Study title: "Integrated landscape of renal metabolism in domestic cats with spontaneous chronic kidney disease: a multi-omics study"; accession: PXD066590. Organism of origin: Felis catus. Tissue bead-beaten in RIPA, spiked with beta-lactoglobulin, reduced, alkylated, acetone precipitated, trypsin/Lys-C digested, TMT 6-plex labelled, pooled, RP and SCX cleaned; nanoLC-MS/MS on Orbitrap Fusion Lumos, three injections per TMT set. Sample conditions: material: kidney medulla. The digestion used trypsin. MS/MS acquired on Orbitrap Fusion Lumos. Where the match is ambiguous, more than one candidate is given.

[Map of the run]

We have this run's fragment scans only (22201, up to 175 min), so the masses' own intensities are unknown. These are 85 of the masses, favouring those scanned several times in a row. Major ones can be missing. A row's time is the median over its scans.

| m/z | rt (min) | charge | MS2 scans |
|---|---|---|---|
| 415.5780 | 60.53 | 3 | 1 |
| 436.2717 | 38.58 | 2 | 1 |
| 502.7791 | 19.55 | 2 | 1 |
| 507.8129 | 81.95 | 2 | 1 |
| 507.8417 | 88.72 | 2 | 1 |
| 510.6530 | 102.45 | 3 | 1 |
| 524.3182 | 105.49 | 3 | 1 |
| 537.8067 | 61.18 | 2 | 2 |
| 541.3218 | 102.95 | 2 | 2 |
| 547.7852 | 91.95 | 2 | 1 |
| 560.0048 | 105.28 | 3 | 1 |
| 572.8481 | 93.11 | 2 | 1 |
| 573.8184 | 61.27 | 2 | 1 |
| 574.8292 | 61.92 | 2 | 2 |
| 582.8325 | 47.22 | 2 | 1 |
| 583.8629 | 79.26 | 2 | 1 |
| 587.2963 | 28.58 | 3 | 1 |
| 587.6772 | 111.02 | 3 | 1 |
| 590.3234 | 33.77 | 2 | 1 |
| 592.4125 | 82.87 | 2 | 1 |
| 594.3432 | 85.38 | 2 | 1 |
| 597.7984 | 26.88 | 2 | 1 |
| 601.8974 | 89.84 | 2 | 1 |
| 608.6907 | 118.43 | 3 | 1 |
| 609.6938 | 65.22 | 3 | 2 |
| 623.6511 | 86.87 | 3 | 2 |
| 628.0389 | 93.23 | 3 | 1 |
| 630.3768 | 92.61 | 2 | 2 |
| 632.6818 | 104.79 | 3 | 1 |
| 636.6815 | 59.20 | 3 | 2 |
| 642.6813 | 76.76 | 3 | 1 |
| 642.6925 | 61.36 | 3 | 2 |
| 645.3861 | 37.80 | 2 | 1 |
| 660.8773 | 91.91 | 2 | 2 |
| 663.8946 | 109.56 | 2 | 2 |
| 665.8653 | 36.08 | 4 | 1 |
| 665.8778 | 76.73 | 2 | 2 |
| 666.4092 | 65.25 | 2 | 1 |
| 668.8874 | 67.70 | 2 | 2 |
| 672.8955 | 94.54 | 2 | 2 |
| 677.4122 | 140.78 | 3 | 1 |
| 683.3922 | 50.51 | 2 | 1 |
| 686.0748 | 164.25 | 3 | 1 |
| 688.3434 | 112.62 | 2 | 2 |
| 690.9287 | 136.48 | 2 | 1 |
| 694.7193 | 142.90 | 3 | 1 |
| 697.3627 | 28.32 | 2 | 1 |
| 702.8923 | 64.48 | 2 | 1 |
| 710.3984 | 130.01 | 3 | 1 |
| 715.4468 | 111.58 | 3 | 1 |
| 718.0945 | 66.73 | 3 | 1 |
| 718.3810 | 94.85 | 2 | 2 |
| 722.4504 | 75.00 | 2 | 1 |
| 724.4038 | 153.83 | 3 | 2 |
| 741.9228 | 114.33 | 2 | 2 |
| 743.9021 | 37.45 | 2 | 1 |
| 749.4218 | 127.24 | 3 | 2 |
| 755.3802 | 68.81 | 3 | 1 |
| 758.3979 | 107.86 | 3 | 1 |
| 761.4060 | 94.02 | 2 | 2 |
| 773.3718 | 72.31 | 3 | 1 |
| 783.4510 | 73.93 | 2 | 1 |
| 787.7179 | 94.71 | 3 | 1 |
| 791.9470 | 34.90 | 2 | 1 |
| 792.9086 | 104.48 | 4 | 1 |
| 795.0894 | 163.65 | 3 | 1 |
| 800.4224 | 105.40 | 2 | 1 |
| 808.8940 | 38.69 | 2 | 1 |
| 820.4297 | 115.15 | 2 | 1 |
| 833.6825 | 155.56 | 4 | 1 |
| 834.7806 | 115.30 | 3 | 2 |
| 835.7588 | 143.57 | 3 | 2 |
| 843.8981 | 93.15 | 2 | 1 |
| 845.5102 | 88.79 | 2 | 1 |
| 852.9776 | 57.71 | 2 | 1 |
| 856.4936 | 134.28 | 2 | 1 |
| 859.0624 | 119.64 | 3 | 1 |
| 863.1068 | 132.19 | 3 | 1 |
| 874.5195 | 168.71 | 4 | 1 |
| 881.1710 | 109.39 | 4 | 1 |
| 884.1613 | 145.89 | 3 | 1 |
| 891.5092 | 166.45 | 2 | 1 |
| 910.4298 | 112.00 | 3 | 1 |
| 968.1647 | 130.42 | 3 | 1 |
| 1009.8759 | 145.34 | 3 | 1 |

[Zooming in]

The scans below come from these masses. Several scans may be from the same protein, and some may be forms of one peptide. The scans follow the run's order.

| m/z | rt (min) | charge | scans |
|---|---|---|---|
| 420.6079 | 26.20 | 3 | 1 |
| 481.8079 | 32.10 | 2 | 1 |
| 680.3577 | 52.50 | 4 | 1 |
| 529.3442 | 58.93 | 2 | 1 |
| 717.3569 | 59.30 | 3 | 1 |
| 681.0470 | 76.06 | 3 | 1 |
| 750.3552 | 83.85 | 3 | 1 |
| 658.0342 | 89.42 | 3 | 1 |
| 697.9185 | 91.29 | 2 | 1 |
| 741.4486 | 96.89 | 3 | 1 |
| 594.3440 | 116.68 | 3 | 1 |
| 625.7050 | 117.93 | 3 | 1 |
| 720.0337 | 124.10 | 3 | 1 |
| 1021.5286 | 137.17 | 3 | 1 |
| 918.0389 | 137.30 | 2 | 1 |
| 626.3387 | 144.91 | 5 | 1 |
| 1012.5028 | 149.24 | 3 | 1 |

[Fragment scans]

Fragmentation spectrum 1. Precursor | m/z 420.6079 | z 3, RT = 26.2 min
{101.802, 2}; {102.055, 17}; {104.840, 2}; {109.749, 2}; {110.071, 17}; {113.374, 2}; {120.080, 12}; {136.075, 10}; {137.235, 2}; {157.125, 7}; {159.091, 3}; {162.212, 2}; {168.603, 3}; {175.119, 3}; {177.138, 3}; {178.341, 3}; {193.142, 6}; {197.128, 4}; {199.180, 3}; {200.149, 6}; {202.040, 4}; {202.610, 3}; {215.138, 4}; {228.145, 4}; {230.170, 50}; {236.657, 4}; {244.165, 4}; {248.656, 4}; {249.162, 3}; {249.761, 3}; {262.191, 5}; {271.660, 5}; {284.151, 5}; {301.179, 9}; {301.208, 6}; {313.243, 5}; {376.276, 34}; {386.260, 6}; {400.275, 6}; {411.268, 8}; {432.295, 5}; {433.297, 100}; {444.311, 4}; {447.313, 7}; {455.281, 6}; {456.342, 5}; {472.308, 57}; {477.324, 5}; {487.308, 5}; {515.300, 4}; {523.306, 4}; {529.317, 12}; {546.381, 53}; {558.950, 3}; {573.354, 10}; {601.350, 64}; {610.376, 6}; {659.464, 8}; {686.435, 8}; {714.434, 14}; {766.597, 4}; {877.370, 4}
Annotation:
| m/z | ion |
|---|---|
| 102.055 | Imm-E |
| 228.145 | b2-NH3²⁺ |
| 230.170 | cleaved tag |
| 236.657 | b2²⁺ |
| 301.179 | b3²⁺ |
| 376.276 | y1 |
| 433.297 | y2 |
| 444.311 | a2 |
| 455.281 | b2-NH3 |
| 472.308 | b2 |
| 487.308 | int(K[TMT6plex]E) |
| 546.381 | y3 |
| 573.354 | a3 |
| 601.350 | b3 |
| 659.464 | y4 |
| 686.435 | a4 |
| 714.434 | b4 |
Rank 1: NK[TMT6plex]ELIGK[TMT6plex], highly likely

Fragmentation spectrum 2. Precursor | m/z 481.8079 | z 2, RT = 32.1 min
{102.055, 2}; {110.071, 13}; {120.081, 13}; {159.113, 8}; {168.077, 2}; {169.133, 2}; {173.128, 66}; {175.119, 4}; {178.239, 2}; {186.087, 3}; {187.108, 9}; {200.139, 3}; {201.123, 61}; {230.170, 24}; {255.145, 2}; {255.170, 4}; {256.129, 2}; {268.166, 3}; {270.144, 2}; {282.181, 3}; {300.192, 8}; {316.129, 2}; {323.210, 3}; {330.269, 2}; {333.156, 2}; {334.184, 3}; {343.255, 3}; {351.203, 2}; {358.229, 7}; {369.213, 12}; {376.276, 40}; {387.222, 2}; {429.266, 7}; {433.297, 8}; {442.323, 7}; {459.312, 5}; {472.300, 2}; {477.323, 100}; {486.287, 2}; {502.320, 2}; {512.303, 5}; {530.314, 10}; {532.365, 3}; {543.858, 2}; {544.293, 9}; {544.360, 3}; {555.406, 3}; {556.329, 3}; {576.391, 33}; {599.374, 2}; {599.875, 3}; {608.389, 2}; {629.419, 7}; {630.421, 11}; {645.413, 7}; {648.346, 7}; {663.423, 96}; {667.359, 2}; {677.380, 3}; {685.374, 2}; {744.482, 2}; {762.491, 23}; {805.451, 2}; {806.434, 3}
Annotation:
| m/z | ion |
|---|---|
| 159.113 | int(VS-CO) |
| 173.128 | a2 |
| 187.108 | int(VS) |
| 201.123 | b2 |
| 230.170 | cleaved tag |
| 282.181 | b3-H2O |
| 300.192 | b3 |
| 323.210 | y4-H2O²⁺ |
| 369.213 | b4-H2O |
| 376.276 | y1 |
| 387.222 | b4 |
| 459.312 | y2-H2O |
| 477.323 | y2 |
| 486.287 | b5 |
| 576.391 | y3 |
| 645.413 | y4-H2O |
| 663.423 | y4 |
| 744.482 | y5-H2O |
| 762.491 | y5 |
Rank 1: SLVSVTK[TMT6plex], highly likely

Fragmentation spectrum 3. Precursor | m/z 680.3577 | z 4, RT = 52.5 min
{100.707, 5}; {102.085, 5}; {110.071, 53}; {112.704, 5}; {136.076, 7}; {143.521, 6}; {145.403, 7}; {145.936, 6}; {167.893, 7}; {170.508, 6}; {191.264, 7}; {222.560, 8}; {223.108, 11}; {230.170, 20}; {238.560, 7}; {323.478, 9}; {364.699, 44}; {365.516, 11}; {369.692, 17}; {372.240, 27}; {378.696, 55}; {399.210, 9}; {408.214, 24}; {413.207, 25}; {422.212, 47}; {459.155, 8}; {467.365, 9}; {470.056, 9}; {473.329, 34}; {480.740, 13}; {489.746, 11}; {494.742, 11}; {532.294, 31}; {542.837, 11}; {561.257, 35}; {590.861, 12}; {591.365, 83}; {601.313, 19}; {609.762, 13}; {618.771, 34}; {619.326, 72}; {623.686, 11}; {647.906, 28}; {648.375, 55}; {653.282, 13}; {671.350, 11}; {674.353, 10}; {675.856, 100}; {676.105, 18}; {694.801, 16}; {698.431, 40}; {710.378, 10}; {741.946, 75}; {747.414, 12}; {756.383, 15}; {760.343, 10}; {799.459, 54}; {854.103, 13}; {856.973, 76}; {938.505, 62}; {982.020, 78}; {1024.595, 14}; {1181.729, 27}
Annotation:
| m/z | ion |
|---|---|
| 110.071 | Imm-H |
| 136.076 | Imm-Y |
| 230.170 | cleaved tag |
| 369.692 | b5-H2O²⁺ |
| 372.240 | y4²⁺ |
| 378.696 | b5²⁺ |
| 413.207 | b6-H2O²⁺ |
| 422.212 | b6²⁺ |
| 473.329 | y2 |
| 494.742 | b7-H2O²⁺ |
| 532.294 | b3 |
| 542.837 | y7²⁺ |
| 561.257 | b8²⁺ |
| 591.365 | y8²⁺ |
| 601.313 | b4-H2O |
| 609.762 | b9-H2O²⁺ |
| 618.771 | b9²⁺ |
| 619.326 | b4 |
| 647.906 | y9²⁺ |
| 653.282 | b10-H2O²⁺ |
| 675.856 | precursor-H2O⁴⁺ |
| 676.105 | precursor-NH3⁴⁺ |
| 698.431 | y10²⁺ |
| 741.946 | y11²⁺ |
| 756.383 | b5 |
| 760.343 | b12-H2O²⁺ |
| 799.459 | y12²⁺ |
| 856.973 | y13²⁺ |
| 938.505 | y14²⁺ |
| 982.020 | y15²⁺ |
| 1181.729 | y8 |
Rank 1: [TMT6plex]-SQSSHSYDDSTLPLIDRNPK[TMT6plex], almost certain

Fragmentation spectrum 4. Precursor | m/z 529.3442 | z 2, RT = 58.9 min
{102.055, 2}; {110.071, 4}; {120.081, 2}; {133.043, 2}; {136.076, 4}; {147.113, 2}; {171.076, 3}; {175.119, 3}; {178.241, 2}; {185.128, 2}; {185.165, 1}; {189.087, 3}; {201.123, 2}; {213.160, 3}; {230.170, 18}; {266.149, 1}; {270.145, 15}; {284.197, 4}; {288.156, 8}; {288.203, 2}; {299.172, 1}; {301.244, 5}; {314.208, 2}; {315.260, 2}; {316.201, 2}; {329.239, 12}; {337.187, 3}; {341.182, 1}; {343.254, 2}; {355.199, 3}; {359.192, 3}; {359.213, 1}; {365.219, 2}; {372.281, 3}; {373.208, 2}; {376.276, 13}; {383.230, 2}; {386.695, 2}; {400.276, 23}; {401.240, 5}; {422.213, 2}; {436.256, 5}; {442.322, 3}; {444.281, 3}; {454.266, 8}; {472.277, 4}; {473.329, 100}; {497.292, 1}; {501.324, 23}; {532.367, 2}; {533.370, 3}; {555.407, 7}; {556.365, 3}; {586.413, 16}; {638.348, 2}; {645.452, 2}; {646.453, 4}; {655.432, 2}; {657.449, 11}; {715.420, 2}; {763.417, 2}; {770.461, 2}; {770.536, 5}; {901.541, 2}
Annotation:
| m/z | ion |
|---|---|
| 171.076 | b2-H2O |
| 185.128 | int(LA) |
| 185.165 | int(VL-CO) |
| 189.087 | b2 |
| 201.123 | int(TV) |
| 213.160 | int(VL) |
| 230.170 | cleaved tag |
| 270.145 | b3-H2O |
| 284.197 | int(VLA) |
| 288.156 | b3 |
| 314.208 | int(TVL) |
| 376.276 | y1 |
| 383.230 | b4-H2O |
| 401.240 | b4 |
| 444.281 | a5 |
| 454.266 | b5-H2O |
| 472.277 | b5 |
| 473.329 | y2 |
| 586.413 | y3 |
| 657.449 | y4 |
| 770.536 | y5 |
Rank 1: STVLAIPK[TMT6plex], almost certain

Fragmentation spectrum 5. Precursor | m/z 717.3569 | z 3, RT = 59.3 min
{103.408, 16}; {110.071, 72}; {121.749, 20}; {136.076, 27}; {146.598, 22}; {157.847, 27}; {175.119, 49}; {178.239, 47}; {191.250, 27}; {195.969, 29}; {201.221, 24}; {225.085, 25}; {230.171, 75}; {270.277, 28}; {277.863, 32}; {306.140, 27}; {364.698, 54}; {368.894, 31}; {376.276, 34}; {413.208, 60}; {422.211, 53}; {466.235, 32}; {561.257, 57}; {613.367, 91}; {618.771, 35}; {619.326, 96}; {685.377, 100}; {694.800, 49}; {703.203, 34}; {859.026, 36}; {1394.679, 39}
Against scan 3, this peptide measures about 568.35 Da lighter. The peaks in common include that scan's b4, b6²⁺, b8²⁺ and b9²⁺. Moved by the same mass: that scan's y8 to 613.367 (y5 here).
Annotation:
| m/z | ion |
|---|---|
| 110.071 | Imm-H |
| 136.076 | Imm-Y |
| 175.119 | y1 |
| 230.171 | cleaved tag |
| 413.208 | b6-H2O²⁺ |
| 422.211 | b6²⁺ |
| 561.257 | b8²⁺ |
| 613.367 | y5 |
| 618.771 | b9²⁺ |
| 619.326 | b4 |
| 1394.679 | y12 |
Rank 1: [TMT6plex]-SQSSHSYDDSTLPLIDR, highly likely

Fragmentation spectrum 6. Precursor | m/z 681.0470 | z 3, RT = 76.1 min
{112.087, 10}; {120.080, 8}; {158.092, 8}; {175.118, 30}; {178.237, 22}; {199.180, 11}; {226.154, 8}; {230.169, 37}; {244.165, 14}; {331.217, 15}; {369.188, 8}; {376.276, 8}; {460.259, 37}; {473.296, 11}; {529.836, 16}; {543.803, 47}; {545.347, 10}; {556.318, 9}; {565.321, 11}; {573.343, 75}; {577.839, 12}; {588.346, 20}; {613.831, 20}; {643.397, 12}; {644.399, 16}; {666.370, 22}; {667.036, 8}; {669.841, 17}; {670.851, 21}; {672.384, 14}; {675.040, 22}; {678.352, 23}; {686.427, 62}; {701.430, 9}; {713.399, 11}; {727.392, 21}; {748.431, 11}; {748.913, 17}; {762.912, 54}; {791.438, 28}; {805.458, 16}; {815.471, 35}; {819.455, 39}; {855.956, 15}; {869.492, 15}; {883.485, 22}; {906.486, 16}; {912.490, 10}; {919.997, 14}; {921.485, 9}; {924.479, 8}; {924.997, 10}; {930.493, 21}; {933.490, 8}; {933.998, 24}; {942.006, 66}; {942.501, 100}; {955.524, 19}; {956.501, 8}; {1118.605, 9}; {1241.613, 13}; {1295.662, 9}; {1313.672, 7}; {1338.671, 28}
Annotation:
| m/z | ion |
|---|---|
| 112.087 | Imm-R-NH3 |
| 158.092 | y1-NH3 |
| 175.118 | y1 |
| 230.169 | cleaved tag |
| 331.217 | b1 |
| 460.259 | b2 |
| 543.803 | y9²⁺ |
| 545.347 | a3 |
| 556.318 | b8²⁺ |
| 573.343 | b3 |
| 588.346 | y5 |
| 613.831 | b9²⁺ |
| 669.841 | y12-NH3²⁺ |
| 670.851 | b10²⁺ |
| 675.040 | precursor-H2O³⁺ |
| 678.352 | y12²⁺ |
| 686.427 | b4 |
| 701.430 | y6 |
| 727.392 | b11²⁺ |
| 762.912 | b12²⁺ |
| 791.438 | y14²⁺ |
| 815.471 | y7 |
| 819.455 | b13²⁺ |
| 855.956 | y15²⁺ |
| 883.485 | b14²⁺ |
| 912.490 | y8-H2O |
| 924.997 | b15-H2O²⁺ |
| 930.493 | y8 |
| 933.998 | b15²⁺ |
| 955.524 | b7 |
| 1241.613 | y11-NH3 |
| 1338.671 | y12-NH3 |
Rank 1: [TMT6plex]-TELLPGDRDNLAIQTR, almost certain

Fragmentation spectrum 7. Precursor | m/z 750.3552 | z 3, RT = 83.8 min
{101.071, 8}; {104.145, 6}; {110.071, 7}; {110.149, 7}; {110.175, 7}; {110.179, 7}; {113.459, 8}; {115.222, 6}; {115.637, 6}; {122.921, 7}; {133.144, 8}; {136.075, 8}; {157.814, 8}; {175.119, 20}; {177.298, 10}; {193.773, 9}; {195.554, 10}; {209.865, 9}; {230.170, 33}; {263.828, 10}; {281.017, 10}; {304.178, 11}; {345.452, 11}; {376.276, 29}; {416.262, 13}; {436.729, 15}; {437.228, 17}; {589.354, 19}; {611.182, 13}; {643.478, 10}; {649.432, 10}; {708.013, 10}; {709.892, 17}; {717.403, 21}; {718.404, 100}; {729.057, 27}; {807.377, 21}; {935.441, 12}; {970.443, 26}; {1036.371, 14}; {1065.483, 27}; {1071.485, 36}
Annotation:
| m/z | ion |
|---|---|
| 101.071 | Imm-Q |
| 136.075 | Imm-Y |
| 175.119 | y1 |
| 230.170 | cleaved tag |
| 416.262 | y3 |
| 589.354 | b3 |
| 807.377 | y7 |
| 970.443 | y8 |
| 1065.483 | b8 |
| 1071.485 | y9 |
Rank 1: [TMT6plex]-YPVC[Carbamidomethyl]GSDGITYSSGC[Carbamidomethyl]QLR, highly likely

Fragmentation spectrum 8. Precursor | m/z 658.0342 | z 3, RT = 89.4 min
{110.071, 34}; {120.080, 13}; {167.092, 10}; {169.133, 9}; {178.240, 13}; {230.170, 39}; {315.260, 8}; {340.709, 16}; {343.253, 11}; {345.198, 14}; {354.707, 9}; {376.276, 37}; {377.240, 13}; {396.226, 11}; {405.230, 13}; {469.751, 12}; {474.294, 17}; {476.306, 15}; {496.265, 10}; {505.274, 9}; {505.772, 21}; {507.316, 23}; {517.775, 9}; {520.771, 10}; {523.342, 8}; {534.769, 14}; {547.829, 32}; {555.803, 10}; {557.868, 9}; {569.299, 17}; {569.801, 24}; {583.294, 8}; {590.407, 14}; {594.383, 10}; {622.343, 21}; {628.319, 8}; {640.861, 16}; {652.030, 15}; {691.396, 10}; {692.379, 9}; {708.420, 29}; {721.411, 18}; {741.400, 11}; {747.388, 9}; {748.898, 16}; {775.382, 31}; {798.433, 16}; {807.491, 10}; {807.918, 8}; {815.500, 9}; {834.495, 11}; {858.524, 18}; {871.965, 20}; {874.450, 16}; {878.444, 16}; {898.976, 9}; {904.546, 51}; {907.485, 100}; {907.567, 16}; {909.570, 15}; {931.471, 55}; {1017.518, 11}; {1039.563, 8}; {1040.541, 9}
Annotation:
| m/z | ion |
|---|---|
| 120.080 | Imm-F |
| 230.170 | cleaved tag |
| 376.276 | y1 |
| 377.240 | b1 |
| 476.306 | b2 |
| 517.775 | b7²⁺ |
| 547.829 | y7²⁺ |
| 590.407 | y3 |
| 640.861 | y9²⁺ |
| 652.030 | precursor-H2O³⁺ |
| 692.379 | b4 |
| 748.898 | y11²⁺ |
| 798.433 | y12²⁺ |
| 878.444 | b6 |
| 1017.518 | b7-NH3 |
Rank 1: [TMT6plex]-FVSEADRNSFTLK[TMT6plex], highly likely

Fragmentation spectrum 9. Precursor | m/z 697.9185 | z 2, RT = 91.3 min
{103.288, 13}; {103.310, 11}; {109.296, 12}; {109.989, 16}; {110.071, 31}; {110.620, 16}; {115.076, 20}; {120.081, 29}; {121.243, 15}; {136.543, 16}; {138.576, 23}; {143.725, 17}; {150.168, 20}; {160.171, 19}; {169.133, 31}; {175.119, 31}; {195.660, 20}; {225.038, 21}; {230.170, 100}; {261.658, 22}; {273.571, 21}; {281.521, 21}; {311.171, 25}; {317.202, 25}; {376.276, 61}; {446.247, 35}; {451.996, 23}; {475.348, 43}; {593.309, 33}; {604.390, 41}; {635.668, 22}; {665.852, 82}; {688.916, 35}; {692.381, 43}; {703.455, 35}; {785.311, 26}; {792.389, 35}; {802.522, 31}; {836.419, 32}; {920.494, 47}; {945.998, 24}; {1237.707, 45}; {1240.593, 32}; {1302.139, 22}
Annotation:
| m/z | ion |
|---|---|
| 120.081 | Imm-F |
| 230.170 | cleaved tag |
| 317.202 | b1 |
| 376.276 | y1 |
| 446.247 | b2 |
| 475.348 | y2 |
| 593.309 | b3 |
| 604.390 | y3 |
| 688.916 | precursor-H2O²⁺ |
| 692.381 | b4 |
| 703.455 | y4 |
| 802.522 | y5 |
| 920.494 | b6 |
Rank 1: [TMT6plex]-SEFVVEVK[TMT6plex], almost certain

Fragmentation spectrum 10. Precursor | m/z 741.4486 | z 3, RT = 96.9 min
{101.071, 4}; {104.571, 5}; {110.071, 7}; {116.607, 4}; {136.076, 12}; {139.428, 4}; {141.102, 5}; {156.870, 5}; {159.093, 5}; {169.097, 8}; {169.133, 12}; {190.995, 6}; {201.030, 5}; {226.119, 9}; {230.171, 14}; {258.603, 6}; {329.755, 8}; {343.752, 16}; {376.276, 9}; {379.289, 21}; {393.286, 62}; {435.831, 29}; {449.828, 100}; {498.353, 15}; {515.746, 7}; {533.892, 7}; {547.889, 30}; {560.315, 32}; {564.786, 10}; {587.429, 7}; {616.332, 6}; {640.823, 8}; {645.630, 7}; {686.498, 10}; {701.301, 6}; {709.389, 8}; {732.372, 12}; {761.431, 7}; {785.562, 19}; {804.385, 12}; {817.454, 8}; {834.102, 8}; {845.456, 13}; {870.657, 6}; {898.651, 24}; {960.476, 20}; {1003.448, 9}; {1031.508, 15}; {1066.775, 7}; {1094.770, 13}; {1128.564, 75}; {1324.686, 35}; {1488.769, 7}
Annotation:
| m/z | ion |
|---|---|
| 101.071 | Imm-Q |
| 141.102 | int(PA-CO) |
| 169.097 | int(PA) |
| 226.119 | int(PAG) |
| 230.171 | cleaved tag |
| 343.752 | b2²⁺ |
| 393.286 | b3²⁺ |
| 449.828 | b4²⁺ |
| 498.353 | b5²⁺ |
| 547.889 | b6²⁺ |
| 560.315 | y5 |
| 564.786 | y11²⁺ |
| 587.429 | b1 |
| 686.498 | b2 |
| 785.562 | b3 |
| 804.385 | y7 |
| 870.657 | a4 |
| 898.651 | b4 |
| 960.476 | y9 |
| 1031.508 | y10 |
| 1066.775 | a6 |
| 1094.770 | b6 |
| 1128.564 | y11 |
| 1324.686 | y13 |
Rank 1: [TMT6plex]-K[TMT6plex]VVIPVPAGVEDGQTVR, almost certain

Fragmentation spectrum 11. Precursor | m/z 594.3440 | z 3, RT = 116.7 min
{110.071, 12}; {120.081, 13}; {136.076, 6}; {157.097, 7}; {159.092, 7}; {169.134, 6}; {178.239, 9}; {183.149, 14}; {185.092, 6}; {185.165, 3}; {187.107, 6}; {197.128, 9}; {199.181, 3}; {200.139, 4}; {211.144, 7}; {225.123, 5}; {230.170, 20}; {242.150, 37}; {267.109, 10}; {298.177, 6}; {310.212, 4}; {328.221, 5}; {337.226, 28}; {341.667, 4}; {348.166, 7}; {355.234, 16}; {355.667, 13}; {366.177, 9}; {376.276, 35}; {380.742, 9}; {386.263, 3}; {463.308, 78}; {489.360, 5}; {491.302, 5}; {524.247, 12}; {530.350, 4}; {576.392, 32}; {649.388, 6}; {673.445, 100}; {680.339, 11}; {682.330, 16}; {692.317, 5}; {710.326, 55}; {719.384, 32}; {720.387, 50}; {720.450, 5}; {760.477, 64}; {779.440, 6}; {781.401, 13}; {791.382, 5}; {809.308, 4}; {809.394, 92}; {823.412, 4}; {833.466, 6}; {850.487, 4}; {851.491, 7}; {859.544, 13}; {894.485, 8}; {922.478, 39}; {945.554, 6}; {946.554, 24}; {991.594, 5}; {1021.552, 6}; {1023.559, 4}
Annotation:
| m/z | ion |
|---|---|
| 110.071 | Imm-H |
| 157.097 | int(SP-CO) |
| 159.092 | Imm-W |
| 183.149 | int(PL-CO) |
| 185.092 | int(SP) |
| 187.107 | int(VS) |
| 211.144 | int(PL) |
| 230.170 | cleaved tag |
| 267.109 | b2 |
| 298.177 | int(SPL) |
| 328.221 | y4-H2O²⁺ |
| 337.226 | y4²⁺ |
| 348.166 | b3-H2O |
| 355.667 | b6²⁺ |
| 366.177 | b3 |
| 376.276 | y1 |
| 380.742 | y5²⁺ |
| 463.308 | y2 |
| 524.247 | b5 |
| 576.392 | y3 |
| 649.388 | y10-NH3²⁺ |
| 673.445 | y4 |
| 682.330 | a6 |
| 692.317 | b6-H2O |
| 710.326 | b6 |
| 760.477 | y5 |
| 781.401 | a7 |
| 791.382 | b7-H2O |
| 809.394 | b7 |
| 859.544 | y6 |
| 894.485 | a8 |
| 922.478 | b8 |
| 1021.552 | b9 |
Rank 1: HEVTGWVLVSPLSK[TMT6plex], almost certain

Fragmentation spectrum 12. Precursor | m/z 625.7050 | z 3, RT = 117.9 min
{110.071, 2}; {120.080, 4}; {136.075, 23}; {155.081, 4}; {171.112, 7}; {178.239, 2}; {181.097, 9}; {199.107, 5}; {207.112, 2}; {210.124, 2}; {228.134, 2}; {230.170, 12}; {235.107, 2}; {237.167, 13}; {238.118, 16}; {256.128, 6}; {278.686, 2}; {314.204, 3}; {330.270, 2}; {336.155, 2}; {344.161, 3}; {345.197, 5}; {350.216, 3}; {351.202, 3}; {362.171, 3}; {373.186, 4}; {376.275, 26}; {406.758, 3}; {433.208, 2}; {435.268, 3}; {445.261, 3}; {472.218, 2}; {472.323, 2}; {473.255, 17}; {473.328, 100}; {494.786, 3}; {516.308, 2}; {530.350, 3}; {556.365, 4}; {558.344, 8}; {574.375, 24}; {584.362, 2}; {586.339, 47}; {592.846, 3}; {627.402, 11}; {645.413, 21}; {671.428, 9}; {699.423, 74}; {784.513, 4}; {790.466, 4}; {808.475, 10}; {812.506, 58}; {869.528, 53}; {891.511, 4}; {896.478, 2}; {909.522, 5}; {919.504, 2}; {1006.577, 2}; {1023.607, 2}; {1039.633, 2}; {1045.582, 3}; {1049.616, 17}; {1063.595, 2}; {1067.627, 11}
Annotation:
| m/z | ion |
|---|---|
| 136.075 | Imm-Y |
| 155.081 | int(GP) |
| 171.112 | int(LG) |
| 181.097 | int(PT-H2O) |
| 199.107 | int(PT) |
| 207.112 | int(YA-CO) |
| 230.170 | cleaved tag |
| 235.107 | int(YA) |
| 237.167 | y2²⁺ |
| 238.118 | int(GPT-H2O) |
| 256.128 | int(GPT) |
| 278.686 | y3-H2O²⁺ |
| 314.204 | y4-H2O²⁺ |
| 336.155 | int(TYA) |
| 344.161 | int(PTY-H2O) |
| 345.197 | b1 |
| 362.171 | int(PTY) |
| 376.275 | y1 |
| 433.208 | int(PTYA) |
| 445.261 | a2 |
| 473.255 | b2 |
| 473.328 | y2 |
| 494.786 | y7-H2O²⁺ |
| 556.365 | y3-H2O |
| 558.344 | a3 |
| 574.375 | y3 |
| 586.339 | b3 |
| 627.402 | y4-H2O |
| 645.413 | y4 |
| 671.428 | a4 |
| 699.423 | b4 |
| 784.513 | a5 |
| 790.466 | y5-H2O |
| 808.475 | y5 |
| 812.506 | b5 |
| 869.528 | b6 |
| 891.511 | y6-H2O |
| 909.522 | y6 |
| 1006.577 | y7 |
| 1039.633 | a8 |
| 1045.582 | y8-H2O |
| 1049.616 | b8-H2O |
| 1063.595 | y8 |
| 1067.627 | b8 |
Rank 1: [TMT6plex]-DQLLLGPTYATPK[TMT6plex], almost certain

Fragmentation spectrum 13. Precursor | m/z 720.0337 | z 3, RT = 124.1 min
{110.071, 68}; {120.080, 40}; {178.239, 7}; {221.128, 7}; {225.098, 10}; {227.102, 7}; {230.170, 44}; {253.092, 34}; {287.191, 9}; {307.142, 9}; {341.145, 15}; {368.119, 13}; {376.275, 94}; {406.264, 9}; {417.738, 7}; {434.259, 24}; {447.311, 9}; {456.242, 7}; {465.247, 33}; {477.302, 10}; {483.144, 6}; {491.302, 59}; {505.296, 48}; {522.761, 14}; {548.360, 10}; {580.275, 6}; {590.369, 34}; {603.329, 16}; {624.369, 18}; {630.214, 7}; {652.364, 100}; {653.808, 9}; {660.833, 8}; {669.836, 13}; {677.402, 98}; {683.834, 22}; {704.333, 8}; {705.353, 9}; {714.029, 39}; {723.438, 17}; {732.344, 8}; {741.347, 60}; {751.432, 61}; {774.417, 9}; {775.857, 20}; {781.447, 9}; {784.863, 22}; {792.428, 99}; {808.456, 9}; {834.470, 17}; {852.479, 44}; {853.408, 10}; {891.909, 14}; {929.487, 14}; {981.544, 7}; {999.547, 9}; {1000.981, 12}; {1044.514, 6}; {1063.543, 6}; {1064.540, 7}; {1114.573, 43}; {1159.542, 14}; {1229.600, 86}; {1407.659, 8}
Annotation:
| m/z | ion |
|---|---|
| 110.071 | Imm-H |
| 120.080 | Imm-F |
| 225.098 | int(DH-CO) |
| 230.170 | cleaved tag |
| 253.092 | int(DH) |
| 287.191 | b1 |
| 368.119 | int(DDH) |
| 376.275 | y1 |
| 406.264 | a2 |
| 434.259 | b2 |
| 456.242 | y6-H2O²⁺ |
| 465.247 | y6²⁺ |
| 477.302 | a3 |
| 483.144 | int(DDHD) |
| 491.302 | y2 |
| 505.296 | b3 |
| 522.761 | y7²⁺ |
| 580.275 | y8²⁺ |
| 590.369 | y3 |
| 624.369 | a4 |
| 652.364 | b4 |
| 653.808 | y9²⁺ |
| 677.402 | y4 |
| 683.834 | b10²⁺ |
| 704.333 | y10²⁺ |
| 714.029 | precursor-H2O³⁺ |
| 723.438 | a5 |
| 732.344 | b11-H2O²⁺ |
| 741.347 | b11²⁺ |
| 751.432 | b5 |
| 774.417 | y5-H2O |
| 775.857 | b12-H2O²⁺ |
| 784.863 | b12²⁺ |
| 792.428 | y5 |
| 834.470 | b6-H2O |
| 852.479 | b6 |
| 891.909 | b14²⁺ |
| 929.487 | y6 |
| 981.544 | b7-H2O |
| 999.547 | b7 |
| 1044.514 | y7 |
| 1114.573 | b8 |
| 1159.542 | y8 |
| 1229.600 | b9 |
| 1407.659 | y10 |
Rank 1: [TMT6plex]-GFAFVTFDDHDSVDK[TMT6plex], almost certain

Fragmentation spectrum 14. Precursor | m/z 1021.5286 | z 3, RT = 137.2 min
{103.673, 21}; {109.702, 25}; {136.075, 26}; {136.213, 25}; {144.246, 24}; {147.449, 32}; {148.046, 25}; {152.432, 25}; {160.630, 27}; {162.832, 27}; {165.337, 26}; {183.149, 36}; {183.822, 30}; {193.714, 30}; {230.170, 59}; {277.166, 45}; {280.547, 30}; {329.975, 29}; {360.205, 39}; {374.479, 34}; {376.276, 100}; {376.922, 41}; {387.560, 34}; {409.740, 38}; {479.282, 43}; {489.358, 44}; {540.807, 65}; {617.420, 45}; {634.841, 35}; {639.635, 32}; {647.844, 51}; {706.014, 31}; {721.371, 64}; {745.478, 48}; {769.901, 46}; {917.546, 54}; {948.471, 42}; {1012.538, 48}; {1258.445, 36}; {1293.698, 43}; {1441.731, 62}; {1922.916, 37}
Annotation:
| m/z | ion |
|---|---|
| 136.075 | Imm-Y |
| 230.170 | cleaved tag |
| 360.205 | b4²⁺ |
| 376.276 | y1 |
| 409.740 | b5²⁺ |
| 489.358 | y2 |
| 540.807 | b7²⁺ |
| 617.420 | y3 |
| 647.844 | b9-H2O²⁺ |
| 721.371 | b10²⁺ |
| 745.478 | y4 |
| 769.901 | b11²⁺ |
| 917.546 | b6 |
| 948.471 | b14²⁺ |
| 1441.731 | b10 |
Rank 1: [TMT6plex]-RGFEVVYMTEPIDEYC[Carbamidomethyl]VQQLK[TMT6plex], almost certain

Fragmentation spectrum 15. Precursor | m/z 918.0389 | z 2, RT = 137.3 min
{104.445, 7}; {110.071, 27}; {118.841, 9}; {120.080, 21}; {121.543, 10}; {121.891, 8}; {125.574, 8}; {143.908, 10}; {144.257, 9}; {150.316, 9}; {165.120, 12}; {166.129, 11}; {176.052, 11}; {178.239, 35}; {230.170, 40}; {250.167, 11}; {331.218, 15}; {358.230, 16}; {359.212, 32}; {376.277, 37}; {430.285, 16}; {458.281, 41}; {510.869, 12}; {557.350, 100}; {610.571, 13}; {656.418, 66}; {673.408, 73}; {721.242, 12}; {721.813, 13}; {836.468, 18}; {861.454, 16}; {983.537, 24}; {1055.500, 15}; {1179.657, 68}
Annotation:
| m/z | ion |
|---|---|
| 120.080 | Imm-F |
| 230.170 | cleaved tag |
| 331.218 | a1 |
| 359.212 | b1 |
| 376.277 | y1 |
| 430.285 | a2 |
| 458.281 | b2 |
| 557.350 | b3 |
| 656.418 | b4 |
| 673.408 | y4 |
| 836.468 | y5 |
| 983.537 | y6 |
| 1179.657 | y8 |
Rank 1: [TMT6plex]-EVVVPVFYPAEK[TMT6plex], almost certain

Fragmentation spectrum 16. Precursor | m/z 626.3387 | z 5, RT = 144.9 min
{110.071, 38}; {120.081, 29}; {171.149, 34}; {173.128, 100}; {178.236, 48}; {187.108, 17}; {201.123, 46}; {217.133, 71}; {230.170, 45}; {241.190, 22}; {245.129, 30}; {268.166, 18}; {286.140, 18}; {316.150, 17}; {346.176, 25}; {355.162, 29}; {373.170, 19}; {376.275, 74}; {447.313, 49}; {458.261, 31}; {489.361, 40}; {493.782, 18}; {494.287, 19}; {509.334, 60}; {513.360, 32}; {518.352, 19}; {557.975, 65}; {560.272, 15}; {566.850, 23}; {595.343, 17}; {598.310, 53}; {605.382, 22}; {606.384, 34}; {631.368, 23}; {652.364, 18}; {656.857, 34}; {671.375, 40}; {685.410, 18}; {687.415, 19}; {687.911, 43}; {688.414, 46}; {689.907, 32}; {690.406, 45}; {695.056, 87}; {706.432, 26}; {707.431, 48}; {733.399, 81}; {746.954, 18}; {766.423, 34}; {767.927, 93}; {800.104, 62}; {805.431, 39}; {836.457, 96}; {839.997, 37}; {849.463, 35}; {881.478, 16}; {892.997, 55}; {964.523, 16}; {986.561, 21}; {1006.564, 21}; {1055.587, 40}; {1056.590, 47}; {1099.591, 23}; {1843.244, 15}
Annotation:
| m/z | ion |
|---|---|
| 110.071 | Imm-H |
| 120.081 | Imm-F |
| 173.128 | a2 |
| 201.123 | b2 |
| 217.133 | int(PF-CO) |
| 230.170 | cleaved tag |
| 245.129 | int(PF) |
| 268.166 | int(GIP) |
| 286.140 | int(LDG) |
| 316.150 | b3 |
| 346.176 | int(PFT) |
| 355.162 | b4-H2O |
| 373.170 | b4 |
| 376.275 | y1 |
| 509.334 | y4²⁺ |
| 557.975 | y9³⁺ |
| 560.272 | int(PFTVD) |
| 566.850 | y5²⁺ |
| 631.368 | y6²⁺ |
| 652.364 | y12³⁺ |
| 671.375 | y13³⁺ |
| 687.911 | y7²⁺ |
| 688.414 | y7²⁺ M+1 |
| 695.056 | y14³⁺ |
| 733.399 | y15³⁺ |
| 766.423 | y16³⁺ |
| 767.927 | y8²⁺ |
| 800.104 | y17³⁺ |
| 836.457 | y9²⁺ |
| 881.478 | y19³⁺ |
| 892.997 | y10²⁺ |
| 1006.564 | y13²⁺ |
| 1099.591 | y15²⁺ |
Rank 1: SLDGIPFTVDAGGLIHC[Carbamidomethyl]IEDFHK[TMT6plex]K[TMT6plex], almost certain

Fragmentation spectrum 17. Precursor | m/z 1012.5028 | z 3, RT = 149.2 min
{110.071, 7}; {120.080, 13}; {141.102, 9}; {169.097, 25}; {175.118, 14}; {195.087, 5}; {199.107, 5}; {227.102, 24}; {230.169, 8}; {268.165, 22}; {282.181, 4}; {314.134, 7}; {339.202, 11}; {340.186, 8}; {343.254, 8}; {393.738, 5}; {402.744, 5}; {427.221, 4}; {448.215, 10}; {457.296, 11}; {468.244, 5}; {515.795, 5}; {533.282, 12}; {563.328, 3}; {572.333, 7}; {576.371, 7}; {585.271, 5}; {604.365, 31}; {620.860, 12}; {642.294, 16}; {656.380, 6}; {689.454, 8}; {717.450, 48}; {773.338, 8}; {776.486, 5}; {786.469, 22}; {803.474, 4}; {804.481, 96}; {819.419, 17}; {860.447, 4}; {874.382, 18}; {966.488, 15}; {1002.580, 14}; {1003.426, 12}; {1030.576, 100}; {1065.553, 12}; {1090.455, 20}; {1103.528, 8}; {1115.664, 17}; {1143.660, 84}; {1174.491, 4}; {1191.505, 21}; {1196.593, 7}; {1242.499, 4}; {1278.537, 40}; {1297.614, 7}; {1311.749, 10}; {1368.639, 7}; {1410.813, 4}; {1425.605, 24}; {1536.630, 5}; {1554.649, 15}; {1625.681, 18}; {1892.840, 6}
Annotation:
| m/z | ion |
|---|---|
| 110.071 | Imm-H |
| 120.080 | Imm-F |
| 141.102 | int(PA-CO) |
| 169.097 | int(PA) |
| 175.118 | y1 |
| 195.087 | int(GH) |
| 199.107 | int(PE-CO) |
| 227.102 | int(PE) |
| 230.169 | cleaved tag |
| 268.165 | int(PAV) |
| 282.181 | int(LPA) |
| 314.134 | int(SPE) |
| 339.202 | int(PAVA) |
| 340.186 | int(PEL) |
| 343.254 | b1 |
| 427.221 | int(LSPE) |
| 448.215 | y4 |
| 457.296 | b2 |
| 468.244 | int(PAVAE) |
| 576.371 | a3 |
| 585.271 | y5 |
| 604.365 | b3 |
| 642.294 | y6 |
| 689.454 | a4 |
| 717.450 | b4 |
| 773.338 | y7 |
| 776.486 | a5 |
| 786.469 | b5-H2O |
| 804.481 | b5 |
| 874.382 | y8 |
| 1002.580 | a7 |
| 1003.426 | y9 |
| 1030.576 | b7 |
| 1090.455 | y10 |
| 1115.664 | a8 |
| 1143.660 | b8 |
| 1191.505 | y11 |
| 1278.537 | y12 |
| 1311.749 | b10 |
| 1410.813 | b11 |
| 1425.605 | y13 |
| 1536.630 | y14-H2O |
| 1554.649 | y14 |
| 1625.681 | y15 |
| 1892.840 | y18 |
Rank 1: [TMT6plex]-LNFLSPELPAVAEFSTSETMGHSADR, almost certain

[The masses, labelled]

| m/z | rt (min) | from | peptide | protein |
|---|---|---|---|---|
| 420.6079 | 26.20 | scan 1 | NK[TMT6plex]ELIGK[TMT6plex] | CTNND1 |
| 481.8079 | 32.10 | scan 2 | SLVSVTK[TMT6plex] | HSP90AB1 |
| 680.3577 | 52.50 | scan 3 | [TMT6plex]-SQSSHSYDDSTLPLIDRNPK[TMT6plex] | CTNND1 |
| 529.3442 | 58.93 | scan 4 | STVLAIPK[TMT6plex] | F13A1 |
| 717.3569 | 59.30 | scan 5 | [TMT6plex]-SQSSHSYDDSTLPLIDR | CTNND1 |
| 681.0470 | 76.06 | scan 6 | [TMT6plex]-TELLPGDRDNLAIQTR | IGFBP7 |
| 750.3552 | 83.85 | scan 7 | [TMT6plex]-YPVC[Carbamidomethyl]GSDGITYSSGC[Carbamidomethyl]QLR | IGFBP7 |
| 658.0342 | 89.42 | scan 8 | [TMT6plex]-FVSEADRNSFTLK[TMT6plex] | HSPA4 |
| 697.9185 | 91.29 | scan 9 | [TMT6plex]-SEFVVEVK[TMT6plex] | MCAM |
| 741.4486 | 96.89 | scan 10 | [TMT6plex]-K[TMT6plex]VVIPVPAGVEDGQTVR | DNAJA3 |
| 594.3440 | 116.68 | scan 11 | HEVTGWVLVSPLSK[TMT6plex] | IGFBP7 |
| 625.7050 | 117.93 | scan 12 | [TMT6plex]-DQLLLGPTYATPK[TMT6plex] | HADHB |
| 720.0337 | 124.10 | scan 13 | [TMT6plex]-GFAFVTFDDHDSVDK[TMT6plex] | HNRNPA1 |
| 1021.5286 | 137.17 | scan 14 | [TMT6plex]-RGFEVVYMTEPIDEYC[Carbamidomethyl]VQQLK[TMT6plex] | HSP90AB1 |
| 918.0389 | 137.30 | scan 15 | [TMT6plex]-EVVVPVFYPAEK[TMT6plex] | MCAM |
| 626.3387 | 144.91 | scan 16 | SLDGIPFTVDAGGLIHC[Carbamidomethyl]IEDFHK[TMT6plex]K[TMT6plex] | LPP |
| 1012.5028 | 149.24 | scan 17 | [TMT6plex]-LNFLSPELPAVAEFSTSETMGHSADR | HADHB |

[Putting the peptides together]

- Scans 1, 3 and 5: 3 peptides of Catenin delta 1 (CTNND1, A0ABI8A073). These scans cover residues 719-725 and 835-854 of its 914 residues.
- Scans 2 and 14: 2 peptides of Histidine kinase/HSP90-like ATPase domain-containing protein (HSP90AB1, A0ABI7XV76). These scans cover residues 490-510 and 516-522 of its 708 residues.
- Scans 6, 7 and 11: 3 peptides of Insulin like growth factor binding protein 7 (IGFBP7, A0ABI7VZ35). These scans cover residues 117-134, 206-221 and 227-240 of its 282 residues.
- Scans 9 and 15: 2 peptides of Melanoma cell adhesion molecule (MCAM, A0ABI7YRR8). These scans cover residues 240-251 and 598-605 of its 685 residues.
- Scans 12 and 17: 2 peptides of Trifunctional enzyme subunit beta, mitochondrial (HADHB, A0ABI7XL76). These scans cover residues 239-264 and 384-396 of its 509 residues.